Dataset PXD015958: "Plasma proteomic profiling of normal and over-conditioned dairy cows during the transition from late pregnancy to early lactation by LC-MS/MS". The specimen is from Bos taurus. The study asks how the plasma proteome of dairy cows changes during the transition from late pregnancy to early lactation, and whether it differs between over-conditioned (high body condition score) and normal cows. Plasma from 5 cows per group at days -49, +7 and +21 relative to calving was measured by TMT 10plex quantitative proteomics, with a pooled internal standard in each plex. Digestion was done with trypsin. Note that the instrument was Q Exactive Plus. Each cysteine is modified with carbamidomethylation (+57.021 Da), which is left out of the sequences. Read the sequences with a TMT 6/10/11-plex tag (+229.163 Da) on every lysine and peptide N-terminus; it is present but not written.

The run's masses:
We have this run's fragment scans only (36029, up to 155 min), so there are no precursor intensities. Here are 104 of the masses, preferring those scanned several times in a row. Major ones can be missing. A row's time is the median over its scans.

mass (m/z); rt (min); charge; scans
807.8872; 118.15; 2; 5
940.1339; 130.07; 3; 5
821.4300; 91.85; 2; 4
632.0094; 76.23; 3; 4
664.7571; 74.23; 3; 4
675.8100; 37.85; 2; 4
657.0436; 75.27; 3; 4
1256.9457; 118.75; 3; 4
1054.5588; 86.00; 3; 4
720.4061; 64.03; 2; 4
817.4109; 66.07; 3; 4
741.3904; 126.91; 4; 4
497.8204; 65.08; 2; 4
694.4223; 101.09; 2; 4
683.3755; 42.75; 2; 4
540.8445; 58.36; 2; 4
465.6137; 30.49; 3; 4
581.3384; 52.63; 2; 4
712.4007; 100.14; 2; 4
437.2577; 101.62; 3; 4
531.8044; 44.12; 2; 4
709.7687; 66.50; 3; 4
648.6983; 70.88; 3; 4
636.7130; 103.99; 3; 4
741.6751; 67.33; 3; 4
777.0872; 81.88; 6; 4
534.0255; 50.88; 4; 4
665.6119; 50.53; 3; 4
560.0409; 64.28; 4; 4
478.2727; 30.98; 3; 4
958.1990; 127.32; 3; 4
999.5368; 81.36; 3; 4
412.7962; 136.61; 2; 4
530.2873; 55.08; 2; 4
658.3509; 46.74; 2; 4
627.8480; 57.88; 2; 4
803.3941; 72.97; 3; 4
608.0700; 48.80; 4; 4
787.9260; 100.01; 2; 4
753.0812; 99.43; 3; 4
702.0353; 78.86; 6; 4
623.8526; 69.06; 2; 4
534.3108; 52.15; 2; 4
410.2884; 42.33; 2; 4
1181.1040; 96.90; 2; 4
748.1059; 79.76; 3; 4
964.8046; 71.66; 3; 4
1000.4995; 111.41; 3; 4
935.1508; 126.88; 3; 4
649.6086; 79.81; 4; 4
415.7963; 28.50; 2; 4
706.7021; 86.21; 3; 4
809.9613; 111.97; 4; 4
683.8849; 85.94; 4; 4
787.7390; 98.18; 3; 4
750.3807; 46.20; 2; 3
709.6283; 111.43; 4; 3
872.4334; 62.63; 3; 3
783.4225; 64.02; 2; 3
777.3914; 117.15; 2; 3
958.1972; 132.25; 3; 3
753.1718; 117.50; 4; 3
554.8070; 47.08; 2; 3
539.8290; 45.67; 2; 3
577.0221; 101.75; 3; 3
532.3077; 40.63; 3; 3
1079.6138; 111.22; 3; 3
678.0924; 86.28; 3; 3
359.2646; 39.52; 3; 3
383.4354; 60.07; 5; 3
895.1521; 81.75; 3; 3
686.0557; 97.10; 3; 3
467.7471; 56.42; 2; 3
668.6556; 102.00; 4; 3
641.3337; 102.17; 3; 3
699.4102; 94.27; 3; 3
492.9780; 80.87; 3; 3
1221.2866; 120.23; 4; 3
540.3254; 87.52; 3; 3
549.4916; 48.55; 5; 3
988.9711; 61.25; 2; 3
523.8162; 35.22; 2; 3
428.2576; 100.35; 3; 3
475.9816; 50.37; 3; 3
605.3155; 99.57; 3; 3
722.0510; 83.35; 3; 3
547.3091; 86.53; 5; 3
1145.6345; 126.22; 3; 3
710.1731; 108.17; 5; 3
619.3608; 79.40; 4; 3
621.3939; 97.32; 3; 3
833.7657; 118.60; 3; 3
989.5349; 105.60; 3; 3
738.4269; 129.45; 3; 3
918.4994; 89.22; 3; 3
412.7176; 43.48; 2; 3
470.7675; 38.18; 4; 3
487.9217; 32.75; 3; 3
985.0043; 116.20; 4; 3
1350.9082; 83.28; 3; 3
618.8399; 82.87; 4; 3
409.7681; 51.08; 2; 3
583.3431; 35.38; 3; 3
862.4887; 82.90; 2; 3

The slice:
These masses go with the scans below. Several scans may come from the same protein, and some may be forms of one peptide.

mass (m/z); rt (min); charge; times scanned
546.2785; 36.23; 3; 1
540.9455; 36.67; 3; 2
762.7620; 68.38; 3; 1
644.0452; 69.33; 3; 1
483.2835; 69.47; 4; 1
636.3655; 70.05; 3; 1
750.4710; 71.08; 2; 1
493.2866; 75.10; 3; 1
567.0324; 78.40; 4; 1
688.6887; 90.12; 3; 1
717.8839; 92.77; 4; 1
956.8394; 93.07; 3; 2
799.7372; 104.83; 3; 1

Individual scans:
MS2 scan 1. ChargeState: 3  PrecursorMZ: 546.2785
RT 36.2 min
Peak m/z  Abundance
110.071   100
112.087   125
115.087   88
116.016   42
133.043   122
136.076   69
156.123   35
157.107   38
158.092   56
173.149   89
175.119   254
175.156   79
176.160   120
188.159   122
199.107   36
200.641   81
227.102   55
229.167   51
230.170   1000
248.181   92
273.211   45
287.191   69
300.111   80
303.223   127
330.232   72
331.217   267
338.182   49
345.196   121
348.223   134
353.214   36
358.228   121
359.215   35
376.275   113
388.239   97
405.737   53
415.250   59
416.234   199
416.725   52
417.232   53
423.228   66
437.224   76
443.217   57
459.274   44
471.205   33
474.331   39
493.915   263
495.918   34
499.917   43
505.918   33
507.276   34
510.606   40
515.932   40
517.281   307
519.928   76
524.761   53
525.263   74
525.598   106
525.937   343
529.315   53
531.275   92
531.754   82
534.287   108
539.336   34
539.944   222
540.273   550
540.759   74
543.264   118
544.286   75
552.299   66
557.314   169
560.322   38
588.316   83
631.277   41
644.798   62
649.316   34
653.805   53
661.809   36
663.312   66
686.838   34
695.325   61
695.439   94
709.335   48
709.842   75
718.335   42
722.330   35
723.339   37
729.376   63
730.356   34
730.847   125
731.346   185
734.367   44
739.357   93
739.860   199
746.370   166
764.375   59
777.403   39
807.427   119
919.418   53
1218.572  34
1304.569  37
Putative peptide: not identified

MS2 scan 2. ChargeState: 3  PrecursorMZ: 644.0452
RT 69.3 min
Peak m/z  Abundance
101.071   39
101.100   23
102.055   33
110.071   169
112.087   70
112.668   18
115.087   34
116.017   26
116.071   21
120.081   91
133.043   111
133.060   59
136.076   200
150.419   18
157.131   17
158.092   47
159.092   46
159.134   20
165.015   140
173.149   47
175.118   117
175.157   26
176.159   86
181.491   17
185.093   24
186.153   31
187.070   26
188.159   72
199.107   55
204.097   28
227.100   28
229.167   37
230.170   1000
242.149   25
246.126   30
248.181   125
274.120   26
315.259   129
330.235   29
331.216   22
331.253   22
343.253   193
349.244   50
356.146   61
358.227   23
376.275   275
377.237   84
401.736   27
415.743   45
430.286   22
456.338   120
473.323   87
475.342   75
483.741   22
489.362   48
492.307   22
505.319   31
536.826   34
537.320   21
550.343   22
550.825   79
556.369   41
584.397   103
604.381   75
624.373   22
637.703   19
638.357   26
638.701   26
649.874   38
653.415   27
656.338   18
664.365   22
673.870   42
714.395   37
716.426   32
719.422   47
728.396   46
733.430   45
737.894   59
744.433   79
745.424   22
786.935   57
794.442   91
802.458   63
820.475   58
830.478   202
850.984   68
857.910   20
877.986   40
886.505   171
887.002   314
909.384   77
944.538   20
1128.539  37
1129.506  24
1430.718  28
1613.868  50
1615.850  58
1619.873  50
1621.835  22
Putative peptide: LLQCLSRPEEVK, probability 99%
Peak assignments: [(101.071, "imm(Q)"), (102.055, "imm(E)"), (112.087, "imm(R-NH3)"), (133.043, "imm(C(cam))"), (230.170, "tag ion"), (315.259, "a1+"), (343.253, "b1+"), (356.146, "int. PEE"), (376.275, "y1+"), (415.743, "y5++"), (456.338, "b2+"), (475.342, "y2+"), (537.320, "y7++"), (550.825, "b7++"), (584.397, "b3+"), (604.381, "y3+"), (638.357, "p-NH3+++"), (673.870, "y9++"), (728.396, "b10++"), (733.430, "y4+"), (737.894, "y10++"), (744.433, "b4+"), (794.442, "y11++"), (830.478, "y5+"), (944.538, "b6+")]

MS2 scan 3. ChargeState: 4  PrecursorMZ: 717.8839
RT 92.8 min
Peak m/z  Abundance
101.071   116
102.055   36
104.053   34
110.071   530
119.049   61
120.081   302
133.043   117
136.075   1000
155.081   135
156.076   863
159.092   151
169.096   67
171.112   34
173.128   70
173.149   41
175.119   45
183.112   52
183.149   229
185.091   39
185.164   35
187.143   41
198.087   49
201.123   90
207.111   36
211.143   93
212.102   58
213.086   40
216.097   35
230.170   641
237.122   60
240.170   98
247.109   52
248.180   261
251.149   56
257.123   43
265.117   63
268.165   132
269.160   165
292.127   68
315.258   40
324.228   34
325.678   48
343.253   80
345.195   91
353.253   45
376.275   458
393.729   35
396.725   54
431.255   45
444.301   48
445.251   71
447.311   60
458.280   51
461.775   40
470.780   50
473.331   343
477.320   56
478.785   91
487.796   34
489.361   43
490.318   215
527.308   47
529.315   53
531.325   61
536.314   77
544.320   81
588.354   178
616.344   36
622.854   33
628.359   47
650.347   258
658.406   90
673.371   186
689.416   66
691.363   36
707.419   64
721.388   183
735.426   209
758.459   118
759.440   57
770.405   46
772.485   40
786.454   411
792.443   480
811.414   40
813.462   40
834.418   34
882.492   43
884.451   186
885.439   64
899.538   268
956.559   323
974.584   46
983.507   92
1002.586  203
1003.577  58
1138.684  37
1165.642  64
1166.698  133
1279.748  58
Putative peptide: ITSGFGPIYTYQQSIVYACNK, probability 99%
Peak assignments: [(101.071, "imm(Q)"), (120.081, "imm(F)"), (133.043, "imm(C(cam))"), (136.075, "imm(Y)"), (230.170, "tag ion"), (268.165, "int. GPI"), (292.127, "int. SGF"), (315.258, "a1+"), (325.678, "y3++"), (343.253, "b1+"), (376.275, "y1+"), (444.301, "b2+"), (490.318, "y2+"), (531.325, "b3+"), (588.354, "b4+"), (650.347, "y3+"), (721.388, "y4+"), (735.426, "b5+"), (792.443, "b6+"), (884.451, "y5+"), (974.584, "a8+"), (983.507, "y6+"), (1002.586, "b8+"), (1165.642, "b9+")]

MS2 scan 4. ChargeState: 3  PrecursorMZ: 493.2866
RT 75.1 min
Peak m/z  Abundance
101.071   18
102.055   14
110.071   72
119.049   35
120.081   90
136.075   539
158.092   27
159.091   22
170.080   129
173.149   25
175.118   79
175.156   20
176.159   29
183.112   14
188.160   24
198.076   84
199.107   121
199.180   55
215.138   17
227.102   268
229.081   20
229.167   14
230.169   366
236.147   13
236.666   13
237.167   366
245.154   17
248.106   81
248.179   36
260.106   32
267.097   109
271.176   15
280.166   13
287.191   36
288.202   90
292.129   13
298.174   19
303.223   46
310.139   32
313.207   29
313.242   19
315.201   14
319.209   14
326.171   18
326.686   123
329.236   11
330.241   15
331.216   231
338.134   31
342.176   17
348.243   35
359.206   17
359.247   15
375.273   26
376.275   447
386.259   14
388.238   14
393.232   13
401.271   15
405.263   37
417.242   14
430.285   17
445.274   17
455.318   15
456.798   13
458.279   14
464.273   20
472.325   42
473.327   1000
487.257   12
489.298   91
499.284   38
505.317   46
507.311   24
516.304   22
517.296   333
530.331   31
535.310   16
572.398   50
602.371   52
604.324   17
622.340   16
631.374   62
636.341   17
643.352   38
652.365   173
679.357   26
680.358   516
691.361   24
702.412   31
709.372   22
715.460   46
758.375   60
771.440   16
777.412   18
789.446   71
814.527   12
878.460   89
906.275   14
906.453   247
Putative peptide: TWYPEVPK, probability 99%
Peak assignments: [(102.055, "imm(E)"), (136.075, "imm(Y)"), (159.091, "imm(W)"), (199.107, "int. PE-CO"), (227.102, "int. PE"), (230.169, "tag ion"), (237.167, "y2++"), (303.223, "a1+"), (326.171, "int. PEV"), (331.216, "b1+"), (359.247, "y1-NH3+"), (376.275, "y1+"), (455.318, "y2-H2O+"), (473.327, "y2+"), (489.298, "a2+"), (499.284, "b2-H2O+"), (517.296, "b2+"), (572.398, "y3+"), (652.365, "a3+"), (680.358, "b3+"), (777.412, "b4+"), (878.460, "a5+"), (906.453, "b5+")]

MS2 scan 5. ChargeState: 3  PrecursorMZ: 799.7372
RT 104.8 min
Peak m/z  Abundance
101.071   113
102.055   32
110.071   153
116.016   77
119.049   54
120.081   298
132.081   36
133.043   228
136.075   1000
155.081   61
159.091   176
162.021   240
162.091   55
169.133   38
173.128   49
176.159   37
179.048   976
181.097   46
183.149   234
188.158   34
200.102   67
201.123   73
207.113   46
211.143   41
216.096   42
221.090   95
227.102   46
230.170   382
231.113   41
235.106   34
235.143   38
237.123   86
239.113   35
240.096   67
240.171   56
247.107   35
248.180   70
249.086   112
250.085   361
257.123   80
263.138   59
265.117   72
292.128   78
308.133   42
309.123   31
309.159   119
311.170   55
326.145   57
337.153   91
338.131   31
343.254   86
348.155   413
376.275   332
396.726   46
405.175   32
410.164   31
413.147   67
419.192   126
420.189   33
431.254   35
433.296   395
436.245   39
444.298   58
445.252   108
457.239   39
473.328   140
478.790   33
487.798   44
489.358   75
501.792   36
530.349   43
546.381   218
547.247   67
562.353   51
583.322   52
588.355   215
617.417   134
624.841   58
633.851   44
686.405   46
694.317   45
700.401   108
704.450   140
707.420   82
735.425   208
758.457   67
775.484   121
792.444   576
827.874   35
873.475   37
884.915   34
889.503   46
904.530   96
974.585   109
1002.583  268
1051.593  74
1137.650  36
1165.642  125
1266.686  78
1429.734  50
Against scan 3, this peptide measures about 471.32 Da lighter. The peaks in common include scan 3's b1+, b2+, b4+, b5+, b6+, b8+ and b9+.
Putative peptide: ITSGFGPIYTYQQSIVYAC, probability 99%
Peak assignments: [(101.071, "imm(Q)"), (120.081, "imm(F)"), (133.043, "imm(C(cam))"), (136.075, "imm(Y)"), (179.048, "y1+"), (230.170, "tag ion"), (250.085, "y2+"), (292.128, "int. SGF"), (343.254, "b1+"), (413.147, "y3+"), (420.189, "int. YQQ"), (444.298, "b2+"), (457.239, "int. QQSI"), (588.355, "b4+"), (694.317, "y6-H2O+"), (735.425, "b5+"), (792.444, "b6+"), (889.503, "b7+"), (974.585, "a8+"), (1002.583, "b8+"), (1137.650, "a9+"), (1165.642, "b9+"), (1266.686, "b10+"), (1429.734, "b11+")]

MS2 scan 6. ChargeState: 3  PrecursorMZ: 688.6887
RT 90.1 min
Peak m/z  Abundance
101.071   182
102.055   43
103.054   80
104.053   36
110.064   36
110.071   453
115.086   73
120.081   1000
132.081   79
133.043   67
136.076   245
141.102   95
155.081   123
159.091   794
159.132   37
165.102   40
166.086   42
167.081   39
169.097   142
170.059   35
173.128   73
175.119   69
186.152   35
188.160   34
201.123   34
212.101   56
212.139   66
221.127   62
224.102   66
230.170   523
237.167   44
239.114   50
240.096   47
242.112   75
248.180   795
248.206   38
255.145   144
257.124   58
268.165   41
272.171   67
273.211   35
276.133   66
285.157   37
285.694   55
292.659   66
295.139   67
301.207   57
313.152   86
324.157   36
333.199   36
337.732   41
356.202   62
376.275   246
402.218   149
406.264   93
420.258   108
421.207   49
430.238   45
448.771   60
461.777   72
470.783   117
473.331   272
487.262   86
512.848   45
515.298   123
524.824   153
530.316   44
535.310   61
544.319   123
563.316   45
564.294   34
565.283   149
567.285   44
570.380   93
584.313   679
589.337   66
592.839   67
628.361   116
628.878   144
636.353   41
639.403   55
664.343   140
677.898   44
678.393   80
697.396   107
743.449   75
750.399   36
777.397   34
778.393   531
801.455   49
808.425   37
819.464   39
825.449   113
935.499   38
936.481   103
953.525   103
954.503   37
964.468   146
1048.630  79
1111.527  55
Putative peptide: GN[+0.9840]YVNWFQQIPGSAPR, probability 98%
Peak assignments: [(101.071, "imm(Q)"), (120.081, "imm(F)"), (136.076, "imm(Y)"), (141.102, "int. AP-CO"), (155.081, "int. PG"), (159.091, "imm(W)"), (169.097, "int. AP"), (175.119, "y1+"), (224.102, "int. PGS-H2O"), (230.170, "tag ion"), (242.112, "int. PGS"), (255.145, "y2-NH3+"), (257.124, "int. QQ"), (268.165, "int. IPG"), (272.171, "y2+"), (276.133, "int. FQ"), (292.659, "y6++"), (313.152, "int. PGSA"), (402.218, "b2+"), (430.238, "y4+"), (487.262, "y5+"), (565.283, "b3+"), (567.285, "y6-NH3+"), (584.313, "y6+"), (636.353, "a4+"), (664.343, "b4+"), (697.396, "y7+"), (750.399, "y13++"), (778.393, "b5+"), (808.425, "y8-NH3+"), (825.449, "y8+"), (935.499, "y9-H2O+"), (936.481, "y9-NH3+"), (953.525, "y9+"), (964.468, "b6+"), (1111.527, "b7+")]

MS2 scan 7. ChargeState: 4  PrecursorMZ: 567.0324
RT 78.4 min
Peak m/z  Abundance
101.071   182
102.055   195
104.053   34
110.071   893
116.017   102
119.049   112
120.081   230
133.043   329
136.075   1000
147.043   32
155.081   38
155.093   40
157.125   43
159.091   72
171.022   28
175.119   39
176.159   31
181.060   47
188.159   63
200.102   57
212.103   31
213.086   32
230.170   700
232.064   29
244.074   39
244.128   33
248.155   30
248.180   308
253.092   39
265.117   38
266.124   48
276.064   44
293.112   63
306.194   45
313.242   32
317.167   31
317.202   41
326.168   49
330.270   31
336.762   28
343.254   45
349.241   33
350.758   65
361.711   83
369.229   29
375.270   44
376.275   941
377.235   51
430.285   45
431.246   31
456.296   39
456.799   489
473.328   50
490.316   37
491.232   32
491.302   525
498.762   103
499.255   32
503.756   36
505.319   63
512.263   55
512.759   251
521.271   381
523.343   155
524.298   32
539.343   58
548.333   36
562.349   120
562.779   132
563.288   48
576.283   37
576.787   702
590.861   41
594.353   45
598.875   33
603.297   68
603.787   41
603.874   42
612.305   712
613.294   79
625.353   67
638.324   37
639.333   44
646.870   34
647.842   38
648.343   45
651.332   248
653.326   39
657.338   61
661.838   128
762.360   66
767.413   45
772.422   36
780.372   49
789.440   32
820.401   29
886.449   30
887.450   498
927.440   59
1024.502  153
Putative peptide: FFTFDHQAVYECDK, probability 99%
Peak assignments: [(101.071, "imm(Q)"), (102.055, "imm(E)"), (110.071, "imm(H)"), (120.081, "imm(F)"), (133.043, "imm(C(cam))"), (136.075, "imm(Y)"), (200.102, "int. QA"), (230.170, "tag ion"), (253.092, "int. DH"), (265.117, "int. YE-CO"), (266.124, "int. HQ"), (276.064, "int. CD"), (293.112, "int. YE"), (317.167, "y3-H2O++"), (326.168, "y3++"), (349.241, "a1+"), (376.275, "y1+"), (377.235, "b1+"), (491.302, "y2+"), (503.756, "b6-H2O++"), (512.759, "b6++"), (562.779, "p-NH3++++"), (576.787, "b7++"), (603.297, "b8-H2O++"), (603.787, "b8-NH3++"), (612.305, "b8++"), (625.353, "b3+"), (651.332, "y3+"), (653.326, "b9-NH3++"), (661.838, "b9++"), (762.360, "y4-H2O+"), (772.422, "b4+"), (780.372, "y4+"), (887.450, "b5+"), (1024.502, "b6+")]

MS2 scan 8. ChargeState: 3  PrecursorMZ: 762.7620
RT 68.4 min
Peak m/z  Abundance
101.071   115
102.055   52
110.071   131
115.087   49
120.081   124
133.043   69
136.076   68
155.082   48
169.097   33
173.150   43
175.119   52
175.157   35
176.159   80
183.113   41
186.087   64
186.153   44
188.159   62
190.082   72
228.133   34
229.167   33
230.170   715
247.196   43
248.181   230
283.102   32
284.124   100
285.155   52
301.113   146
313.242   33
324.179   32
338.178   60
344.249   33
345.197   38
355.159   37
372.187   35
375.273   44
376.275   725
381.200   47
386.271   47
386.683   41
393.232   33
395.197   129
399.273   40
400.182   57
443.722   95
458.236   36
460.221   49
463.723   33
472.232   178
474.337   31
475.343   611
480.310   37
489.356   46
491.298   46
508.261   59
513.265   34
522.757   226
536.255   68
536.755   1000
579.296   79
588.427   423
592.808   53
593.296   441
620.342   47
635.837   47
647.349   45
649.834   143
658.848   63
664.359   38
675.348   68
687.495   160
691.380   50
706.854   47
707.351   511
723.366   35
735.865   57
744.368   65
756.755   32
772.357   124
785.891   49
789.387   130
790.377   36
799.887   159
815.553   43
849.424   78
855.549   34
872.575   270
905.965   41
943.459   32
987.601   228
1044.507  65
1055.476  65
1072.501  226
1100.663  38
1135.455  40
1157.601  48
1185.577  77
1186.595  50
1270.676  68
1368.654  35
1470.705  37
Putative peptide: RCENPGELLN[+0.9840]GQVIVK via the M+1 peak, probability 90%
Peak assignments: [(101.071, "imm(Q)"), (102.055, "imm(E)"), (133.043, "imm(C(cam))"), (155.082, "int. PG"), (186.087, "int. GQ"), (228.133, "int. QV"), (230.170, "tag ion"), (284.124, "int. PGE"), (285.155, "int. GQV"), (301.113, "int. N[+0.9840]GQ"), (338.178, "b3++"), (344.249, "y4++"), (376.275, "y1+"), (386.271, "b1+"), (386.683, "b4-NH3++"), (395.197, "b4++"), (400.182, "int. N[+0.9840]GQV"), (443.722, "b5++"), (463.723, "b6-NH3++"), (472.232, "b6++"), (475.343, "y2+"), (536.755, "b7++"), (588.427, "y3+"), (593.296, "b8++"), (647.349, "a3+"), (649.834, "b9++"), (675.348, "b3+"), (687.495, "y4+"), (707.351, "b10++"), (735.865, "b11++"), (756.755, "p-NH3+++"), (772.357, "b4-NH3+"), (789.387, "b4+"), (799.887, "b12++"), (815.553, "y5+"), (849.424, "b13++"), (855.549, "y6-NH3+"), (872.575, "y6+"), (905.965, "b14++"), (943.459, "b6+"), (987.601, "y7+"), (1044.507, "a7+"), (1055.476, "b7-NH3+"), (1072.501, "b7+"), (1185.577, "b8+"), (1470.705, "b11+")]

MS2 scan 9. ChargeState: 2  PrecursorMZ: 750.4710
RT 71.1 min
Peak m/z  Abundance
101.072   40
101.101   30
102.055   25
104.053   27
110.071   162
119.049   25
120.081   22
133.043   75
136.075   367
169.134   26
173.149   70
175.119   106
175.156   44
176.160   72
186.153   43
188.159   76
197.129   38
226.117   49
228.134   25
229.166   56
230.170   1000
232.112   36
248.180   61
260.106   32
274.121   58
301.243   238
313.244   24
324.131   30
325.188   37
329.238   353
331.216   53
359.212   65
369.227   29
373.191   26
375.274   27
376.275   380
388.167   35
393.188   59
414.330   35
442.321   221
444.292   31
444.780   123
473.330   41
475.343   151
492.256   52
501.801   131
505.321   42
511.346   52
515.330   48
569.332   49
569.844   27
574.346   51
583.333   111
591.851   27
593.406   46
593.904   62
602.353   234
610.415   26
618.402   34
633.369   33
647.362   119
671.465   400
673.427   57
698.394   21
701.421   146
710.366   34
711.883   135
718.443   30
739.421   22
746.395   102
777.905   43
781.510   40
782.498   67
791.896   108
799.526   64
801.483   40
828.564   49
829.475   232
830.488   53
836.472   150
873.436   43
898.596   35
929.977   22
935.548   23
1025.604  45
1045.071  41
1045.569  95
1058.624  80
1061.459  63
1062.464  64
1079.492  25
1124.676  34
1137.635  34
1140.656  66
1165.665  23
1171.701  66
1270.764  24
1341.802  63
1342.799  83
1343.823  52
Putative peptide: VICVQPVVK, probability 99%
Peak assignments: [(101.072, "imm(Q)"), (133.043, "imm(C(cam))"), (230.170, "tag ion"), (301.243, "a1+"), (325.188, "int. VQP"), (329.238, "b1+"), (373.191, "int. ICV"), (376.275, "y1+"), (388.167, "int. CVQ"), (414.330, "a2+"), (442.321, "b2+"), (475.343, "y2+"), (602.353, "b3+"), (671.465, "y4+"), (673.427, "a4+"), (701.421, "b4+"), (782.498, "y5-NH3+"), (799.526, "y5+"), (801.483, "a5+"), (829.475, "b5+"), (898.596, "y6+"), (1025.604, "b7+"), (1058.624, "y7+"), (1124.676, "b8+"), (1171.701, "y8+")]

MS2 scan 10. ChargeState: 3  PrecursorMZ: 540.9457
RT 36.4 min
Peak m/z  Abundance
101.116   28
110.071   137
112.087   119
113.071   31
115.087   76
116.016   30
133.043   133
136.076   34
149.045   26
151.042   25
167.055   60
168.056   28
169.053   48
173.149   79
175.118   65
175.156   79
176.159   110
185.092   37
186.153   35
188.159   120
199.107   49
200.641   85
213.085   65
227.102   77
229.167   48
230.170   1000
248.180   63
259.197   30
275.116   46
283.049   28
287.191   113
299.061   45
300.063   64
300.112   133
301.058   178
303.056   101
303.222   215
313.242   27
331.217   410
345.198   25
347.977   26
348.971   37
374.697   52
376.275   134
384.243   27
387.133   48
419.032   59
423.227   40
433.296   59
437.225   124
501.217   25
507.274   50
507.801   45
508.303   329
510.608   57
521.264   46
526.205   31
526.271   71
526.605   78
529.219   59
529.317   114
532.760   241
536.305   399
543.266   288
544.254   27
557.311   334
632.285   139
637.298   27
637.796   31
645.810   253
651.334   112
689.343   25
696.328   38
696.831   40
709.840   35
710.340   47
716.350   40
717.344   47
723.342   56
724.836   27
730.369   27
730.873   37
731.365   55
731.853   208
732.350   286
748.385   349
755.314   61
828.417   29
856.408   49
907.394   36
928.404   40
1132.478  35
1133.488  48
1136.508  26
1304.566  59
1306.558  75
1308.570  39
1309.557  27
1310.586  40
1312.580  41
Putative peptide: TPECRPDCK, probability 99%
Peak assignments: [(112.087, "imm(R-NH3)"), (133.043, "imm(C(cam))"), (230.170, "tag ion"), (303.222, "a1+"), (331.217, "b1+"), (374.697, "y4++"), (376.275, "y1+"), (387.133, "int. PEC"), (437.225, "b5++"), (529.219, "int. CRPD"), (529.317, "a3+"), (532.760, "y6++"), (536.305, "y2+"), (543.266, "b7++"), (557.311, "b3+"), (637.298, "y8-NH3++"), (637.796, "y8-NH3++ isotope"), (645.810, "y8++"), (651.334, "y3+"), (689.343, "a4+"), (717.344, "b4+"), (730.369, "y4-H2O+"), (731.365, "y4-NH3+"), (748.385, "y4+"), (755.314, "int. PECRPD"), (856.408, "b5-NH3+")]

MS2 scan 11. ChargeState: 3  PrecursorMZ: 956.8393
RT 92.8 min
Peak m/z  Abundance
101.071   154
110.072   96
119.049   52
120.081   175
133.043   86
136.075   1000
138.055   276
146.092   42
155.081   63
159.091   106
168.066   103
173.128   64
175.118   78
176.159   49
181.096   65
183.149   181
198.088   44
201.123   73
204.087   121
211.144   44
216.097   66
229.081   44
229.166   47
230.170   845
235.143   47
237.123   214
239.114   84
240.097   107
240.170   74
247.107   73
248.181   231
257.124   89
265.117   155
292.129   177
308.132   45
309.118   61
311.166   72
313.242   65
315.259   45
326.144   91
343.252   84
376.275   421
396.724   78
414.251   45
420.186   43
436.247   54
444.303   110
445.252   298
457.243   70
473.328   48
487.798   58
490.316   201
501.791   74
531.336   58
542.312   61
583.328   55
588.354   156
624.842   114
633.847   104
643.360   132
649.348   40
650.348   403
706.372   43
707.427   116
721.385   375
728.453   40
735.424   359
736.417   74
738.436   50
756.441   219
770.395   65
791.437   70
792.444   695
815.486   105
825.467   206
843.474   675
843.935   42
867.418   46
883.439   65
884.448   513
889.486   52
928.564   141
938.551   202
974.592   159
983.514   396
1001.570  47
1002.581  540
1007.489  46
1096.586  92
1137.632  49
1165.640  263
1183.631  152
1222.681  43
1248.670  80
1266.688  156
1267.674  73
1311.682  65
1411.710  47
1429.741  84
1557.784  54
The same neutral mass as scan 3, in a different charge state and at about the same time. Shared peaks include that scan's b8+, b9+, y1+, y2+, y3+, y4+, y5+ and y6+.
Putative peptide: ITSGFGPIYTYQQSIVYACNK, probability 99%
Peak assignments: [(101.071, "imm(Q)"), (120.081, "imm(F)"), (133.043, "imm(C(cam))"), (136.075, "imm(Y)"), (155.081, "int. GP"), (173.128, "int. SI-CO"), (183.149, "int. PI-CO"), (198.088, "int. QS-H2O"), (201.123, "int. SI"), (211.144, "int. PI"), (216.097, "int. QS"), (230.170, "tag ion"), (237.123, "int. YT-CO"), (247.107, "int. YT-H2O"), (257.124, "int. QQ"), (265.117, "int. YT"), (292.129, "int. YQ"), (315.259, "a1+"), (343.252, "b1+"), (376.275, "y1+"), (420.186, "int. YQQ"), (444.303, "b2+"), (490.316, "y2+"), (531.336, "b3+"), (588.354, "b4+"), (650.348, "y3+"), (707.427, "a5+"), (721.385, "y4+"), (735.424, "b5+"), (792.444, "b6+"), (867.418, "y5-NH3+"), (884.448, "y5+"), (889.486, "b7+"), (983.514, "y6+"), (1002.581, "b8+"), (1096.586, "y7+"), (1165.640, "b9+"), (1183.631, "y8+"), (1248.670, "b10-H2O+"), (1266.688, "b10+"), (1311.682, "y9+"), (1429.741, "b11+")]

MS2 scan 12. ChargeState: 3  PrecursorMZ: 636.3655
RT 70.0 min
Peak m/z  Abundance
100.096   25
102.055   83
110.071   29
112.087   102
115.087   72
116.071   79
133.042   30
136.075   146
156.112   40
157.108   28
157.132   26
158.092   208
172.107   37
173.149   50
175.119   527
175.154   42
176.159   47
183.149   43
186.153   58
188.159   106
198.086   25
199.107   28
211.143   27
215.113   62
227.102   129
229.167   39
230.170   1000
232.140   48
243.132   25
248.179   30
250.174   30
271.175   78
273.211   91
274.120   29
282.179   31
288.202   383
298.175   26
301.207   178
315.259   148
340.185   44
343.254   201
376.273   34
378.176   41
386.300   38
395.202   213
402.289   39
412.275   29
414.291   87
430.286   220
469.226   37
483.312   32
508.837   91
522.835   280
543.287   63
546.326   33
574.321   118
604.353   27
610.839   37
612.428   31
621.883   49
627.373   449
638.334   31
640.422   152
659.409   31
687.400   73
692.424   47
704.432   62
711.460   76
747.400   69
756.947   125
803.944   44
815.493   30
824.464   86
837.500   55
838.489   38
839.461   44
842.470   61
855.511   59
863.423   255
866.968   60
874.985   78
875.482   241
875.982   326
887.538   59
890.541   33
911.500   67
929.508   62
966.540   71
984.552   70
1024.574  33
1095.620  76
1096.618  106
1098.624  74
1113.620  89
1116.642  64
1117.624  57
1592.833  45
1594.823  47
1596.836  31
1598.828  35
Putative peptide: ALCLKPEIEYGR, probability 99%
Peak assignments: [(102.055, "imm(E)"), (112.087, "imm(R-NH3)"), (133.042, "imm(C(cam))"), (136.075, "imm(Y)"), (157.108, "y1-H2O+"), (158.092, "y1-NH3+"), (175.119, "y1+"), (215.113, "y2-NH3+"), (230.170, "tag ion"), (232.140, "y2+"), (273.211, "a1+"), (301.207, "b1+"), (340.185, "int. PEI"), (378.176, "y3-NH3+"), (386.300, "a2+"), (395.202, "y3+"), (414.291, "b2+"), (469.226, "int. PEIE"), (522.835, "b5++"), (546.326, "a3+"), (574.321, "b3+"), (610.839, "y8++"), (627.373, "b7-NH3++"), (659.409, "a4+"), (687.400, "b4+"), (692.424, "b8++"), (747.400, "y10++"), (756.947, "b9++"), (803.944, "y11++"), (863.423, "y7+")]

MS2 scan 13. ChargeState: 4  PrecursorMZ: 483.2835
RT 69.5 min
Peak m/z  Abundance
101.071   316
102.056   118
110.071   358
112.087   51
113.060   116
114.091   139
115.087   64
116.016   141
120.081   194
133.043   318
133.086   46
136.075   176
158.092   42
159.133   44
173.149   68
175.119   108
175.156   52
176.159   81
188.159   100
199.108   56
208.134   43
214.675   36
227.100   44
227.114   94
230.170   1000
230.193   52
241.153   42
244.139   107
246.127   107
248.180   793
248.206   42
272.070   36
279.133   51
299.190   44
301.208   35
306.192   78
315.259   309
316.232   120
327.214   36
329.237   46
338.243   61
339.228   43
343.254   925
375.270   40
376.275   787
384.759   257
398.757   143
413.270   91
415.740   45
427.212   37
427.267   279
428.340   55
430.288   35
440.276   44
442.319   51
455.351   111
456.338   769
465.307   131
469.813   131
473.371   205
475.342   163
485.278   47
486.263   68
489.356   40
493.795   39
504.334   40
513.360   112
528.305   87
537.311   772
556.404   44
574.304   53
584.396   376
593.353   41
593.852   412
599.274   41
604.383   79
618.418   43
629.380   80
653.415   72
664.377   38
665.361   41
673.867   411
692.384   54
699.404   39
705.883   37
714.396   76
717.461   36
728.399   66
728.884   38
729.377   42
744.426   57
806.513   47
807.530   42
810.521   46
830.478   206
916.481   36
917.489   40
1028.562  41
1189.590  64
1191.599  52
The same neutral mass as scan 2, in a different charge state and at about the same time. Recurring here: that scan's b10++, y1+, y2+, y3+, y5+, y5++, y7++ and y9++.
Putative peptide: LLQCLSRPEEVK, probability 99%
Peak assignments: [(101.071, "imm(Q)"), (102.056, "imm(E)"), (112.087, "imm(R-NH3)"), (133.043, "imm(C(cam))"), (199.108, "int. PE-CO"), (227.100, "int. PE"), (230.170, "tag ion"), (244.139, "int. SR"), (315.259, "a1+"), (343.254, "b1+"), (376.275, "y1+"), (415.740, "y5++"), (428.340, "a2+"), (456.338, "b2+"), (475.342, "y2+"), (485.278, "y6-NH3++"), (493.795, "y6++"), (528.305, "y7-H2O++"), (537.311, "y7++"), (556.404, "a3+"), (584.396, "b3+"), (593.852, "y8++"), (604.383, "y3+"), (665.361, "y9-NH3++"), (673.867, "y9++"), (728.399, "b10++"), (728.884, "y10-H2O++"), (729.377, "y10-NH3++"), (744.426, "b4+"), (830.478, "y5+")]

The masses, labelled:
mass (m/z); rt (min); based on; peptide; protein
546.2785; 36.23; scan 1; no label; -
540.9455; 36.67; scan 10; TPECRPDCK; C4BPA
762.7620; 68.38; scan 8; RCENPGELLN[+0.9840]GQVIVK via the M+1 peak; C4BPA
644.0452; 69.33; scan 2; LLQCLSRPEEVK; C4BPA
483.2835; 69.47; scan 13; LLQCLSRPEEVK; C4BPA
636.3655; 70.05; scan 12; ALCLKPEIEYGR; C4BPA
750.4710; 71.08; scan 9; VICVQPVVK; C4BPA
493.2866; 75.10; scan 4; TWYPEVPK; C4BPA
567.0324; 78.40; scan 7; FFTFDHQAVYECDK; C4BPA
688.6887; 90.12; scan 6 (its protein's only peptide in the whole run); GN[+0.9840]YVNWFQQIPGSAPR; Ig lamda chain variable region (A0A6B9SCV7) (rests on one peptide)
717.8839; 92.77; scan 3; ITSGFGPIYTYQQSIVYACNK; C4BPA
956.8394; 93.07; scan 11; ITSGFGPIYTYQQSIVYACNK; C4BPA
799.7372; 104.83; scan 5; ITSGFGPIYTYQQSIVYAC; C4BPA

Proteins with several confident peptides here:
- Scans 2, 3, 4, 5, 7, 8, 9, 10, 11, 12 and 13: 9 peptides of C4b-binding protein alpha chain (C4BPA, Q28065). These scans cover residues 111-126, 237-245, 249-269, 422-430, 446-459, 485-496, 533-540 and 558-569 of its 610 residues.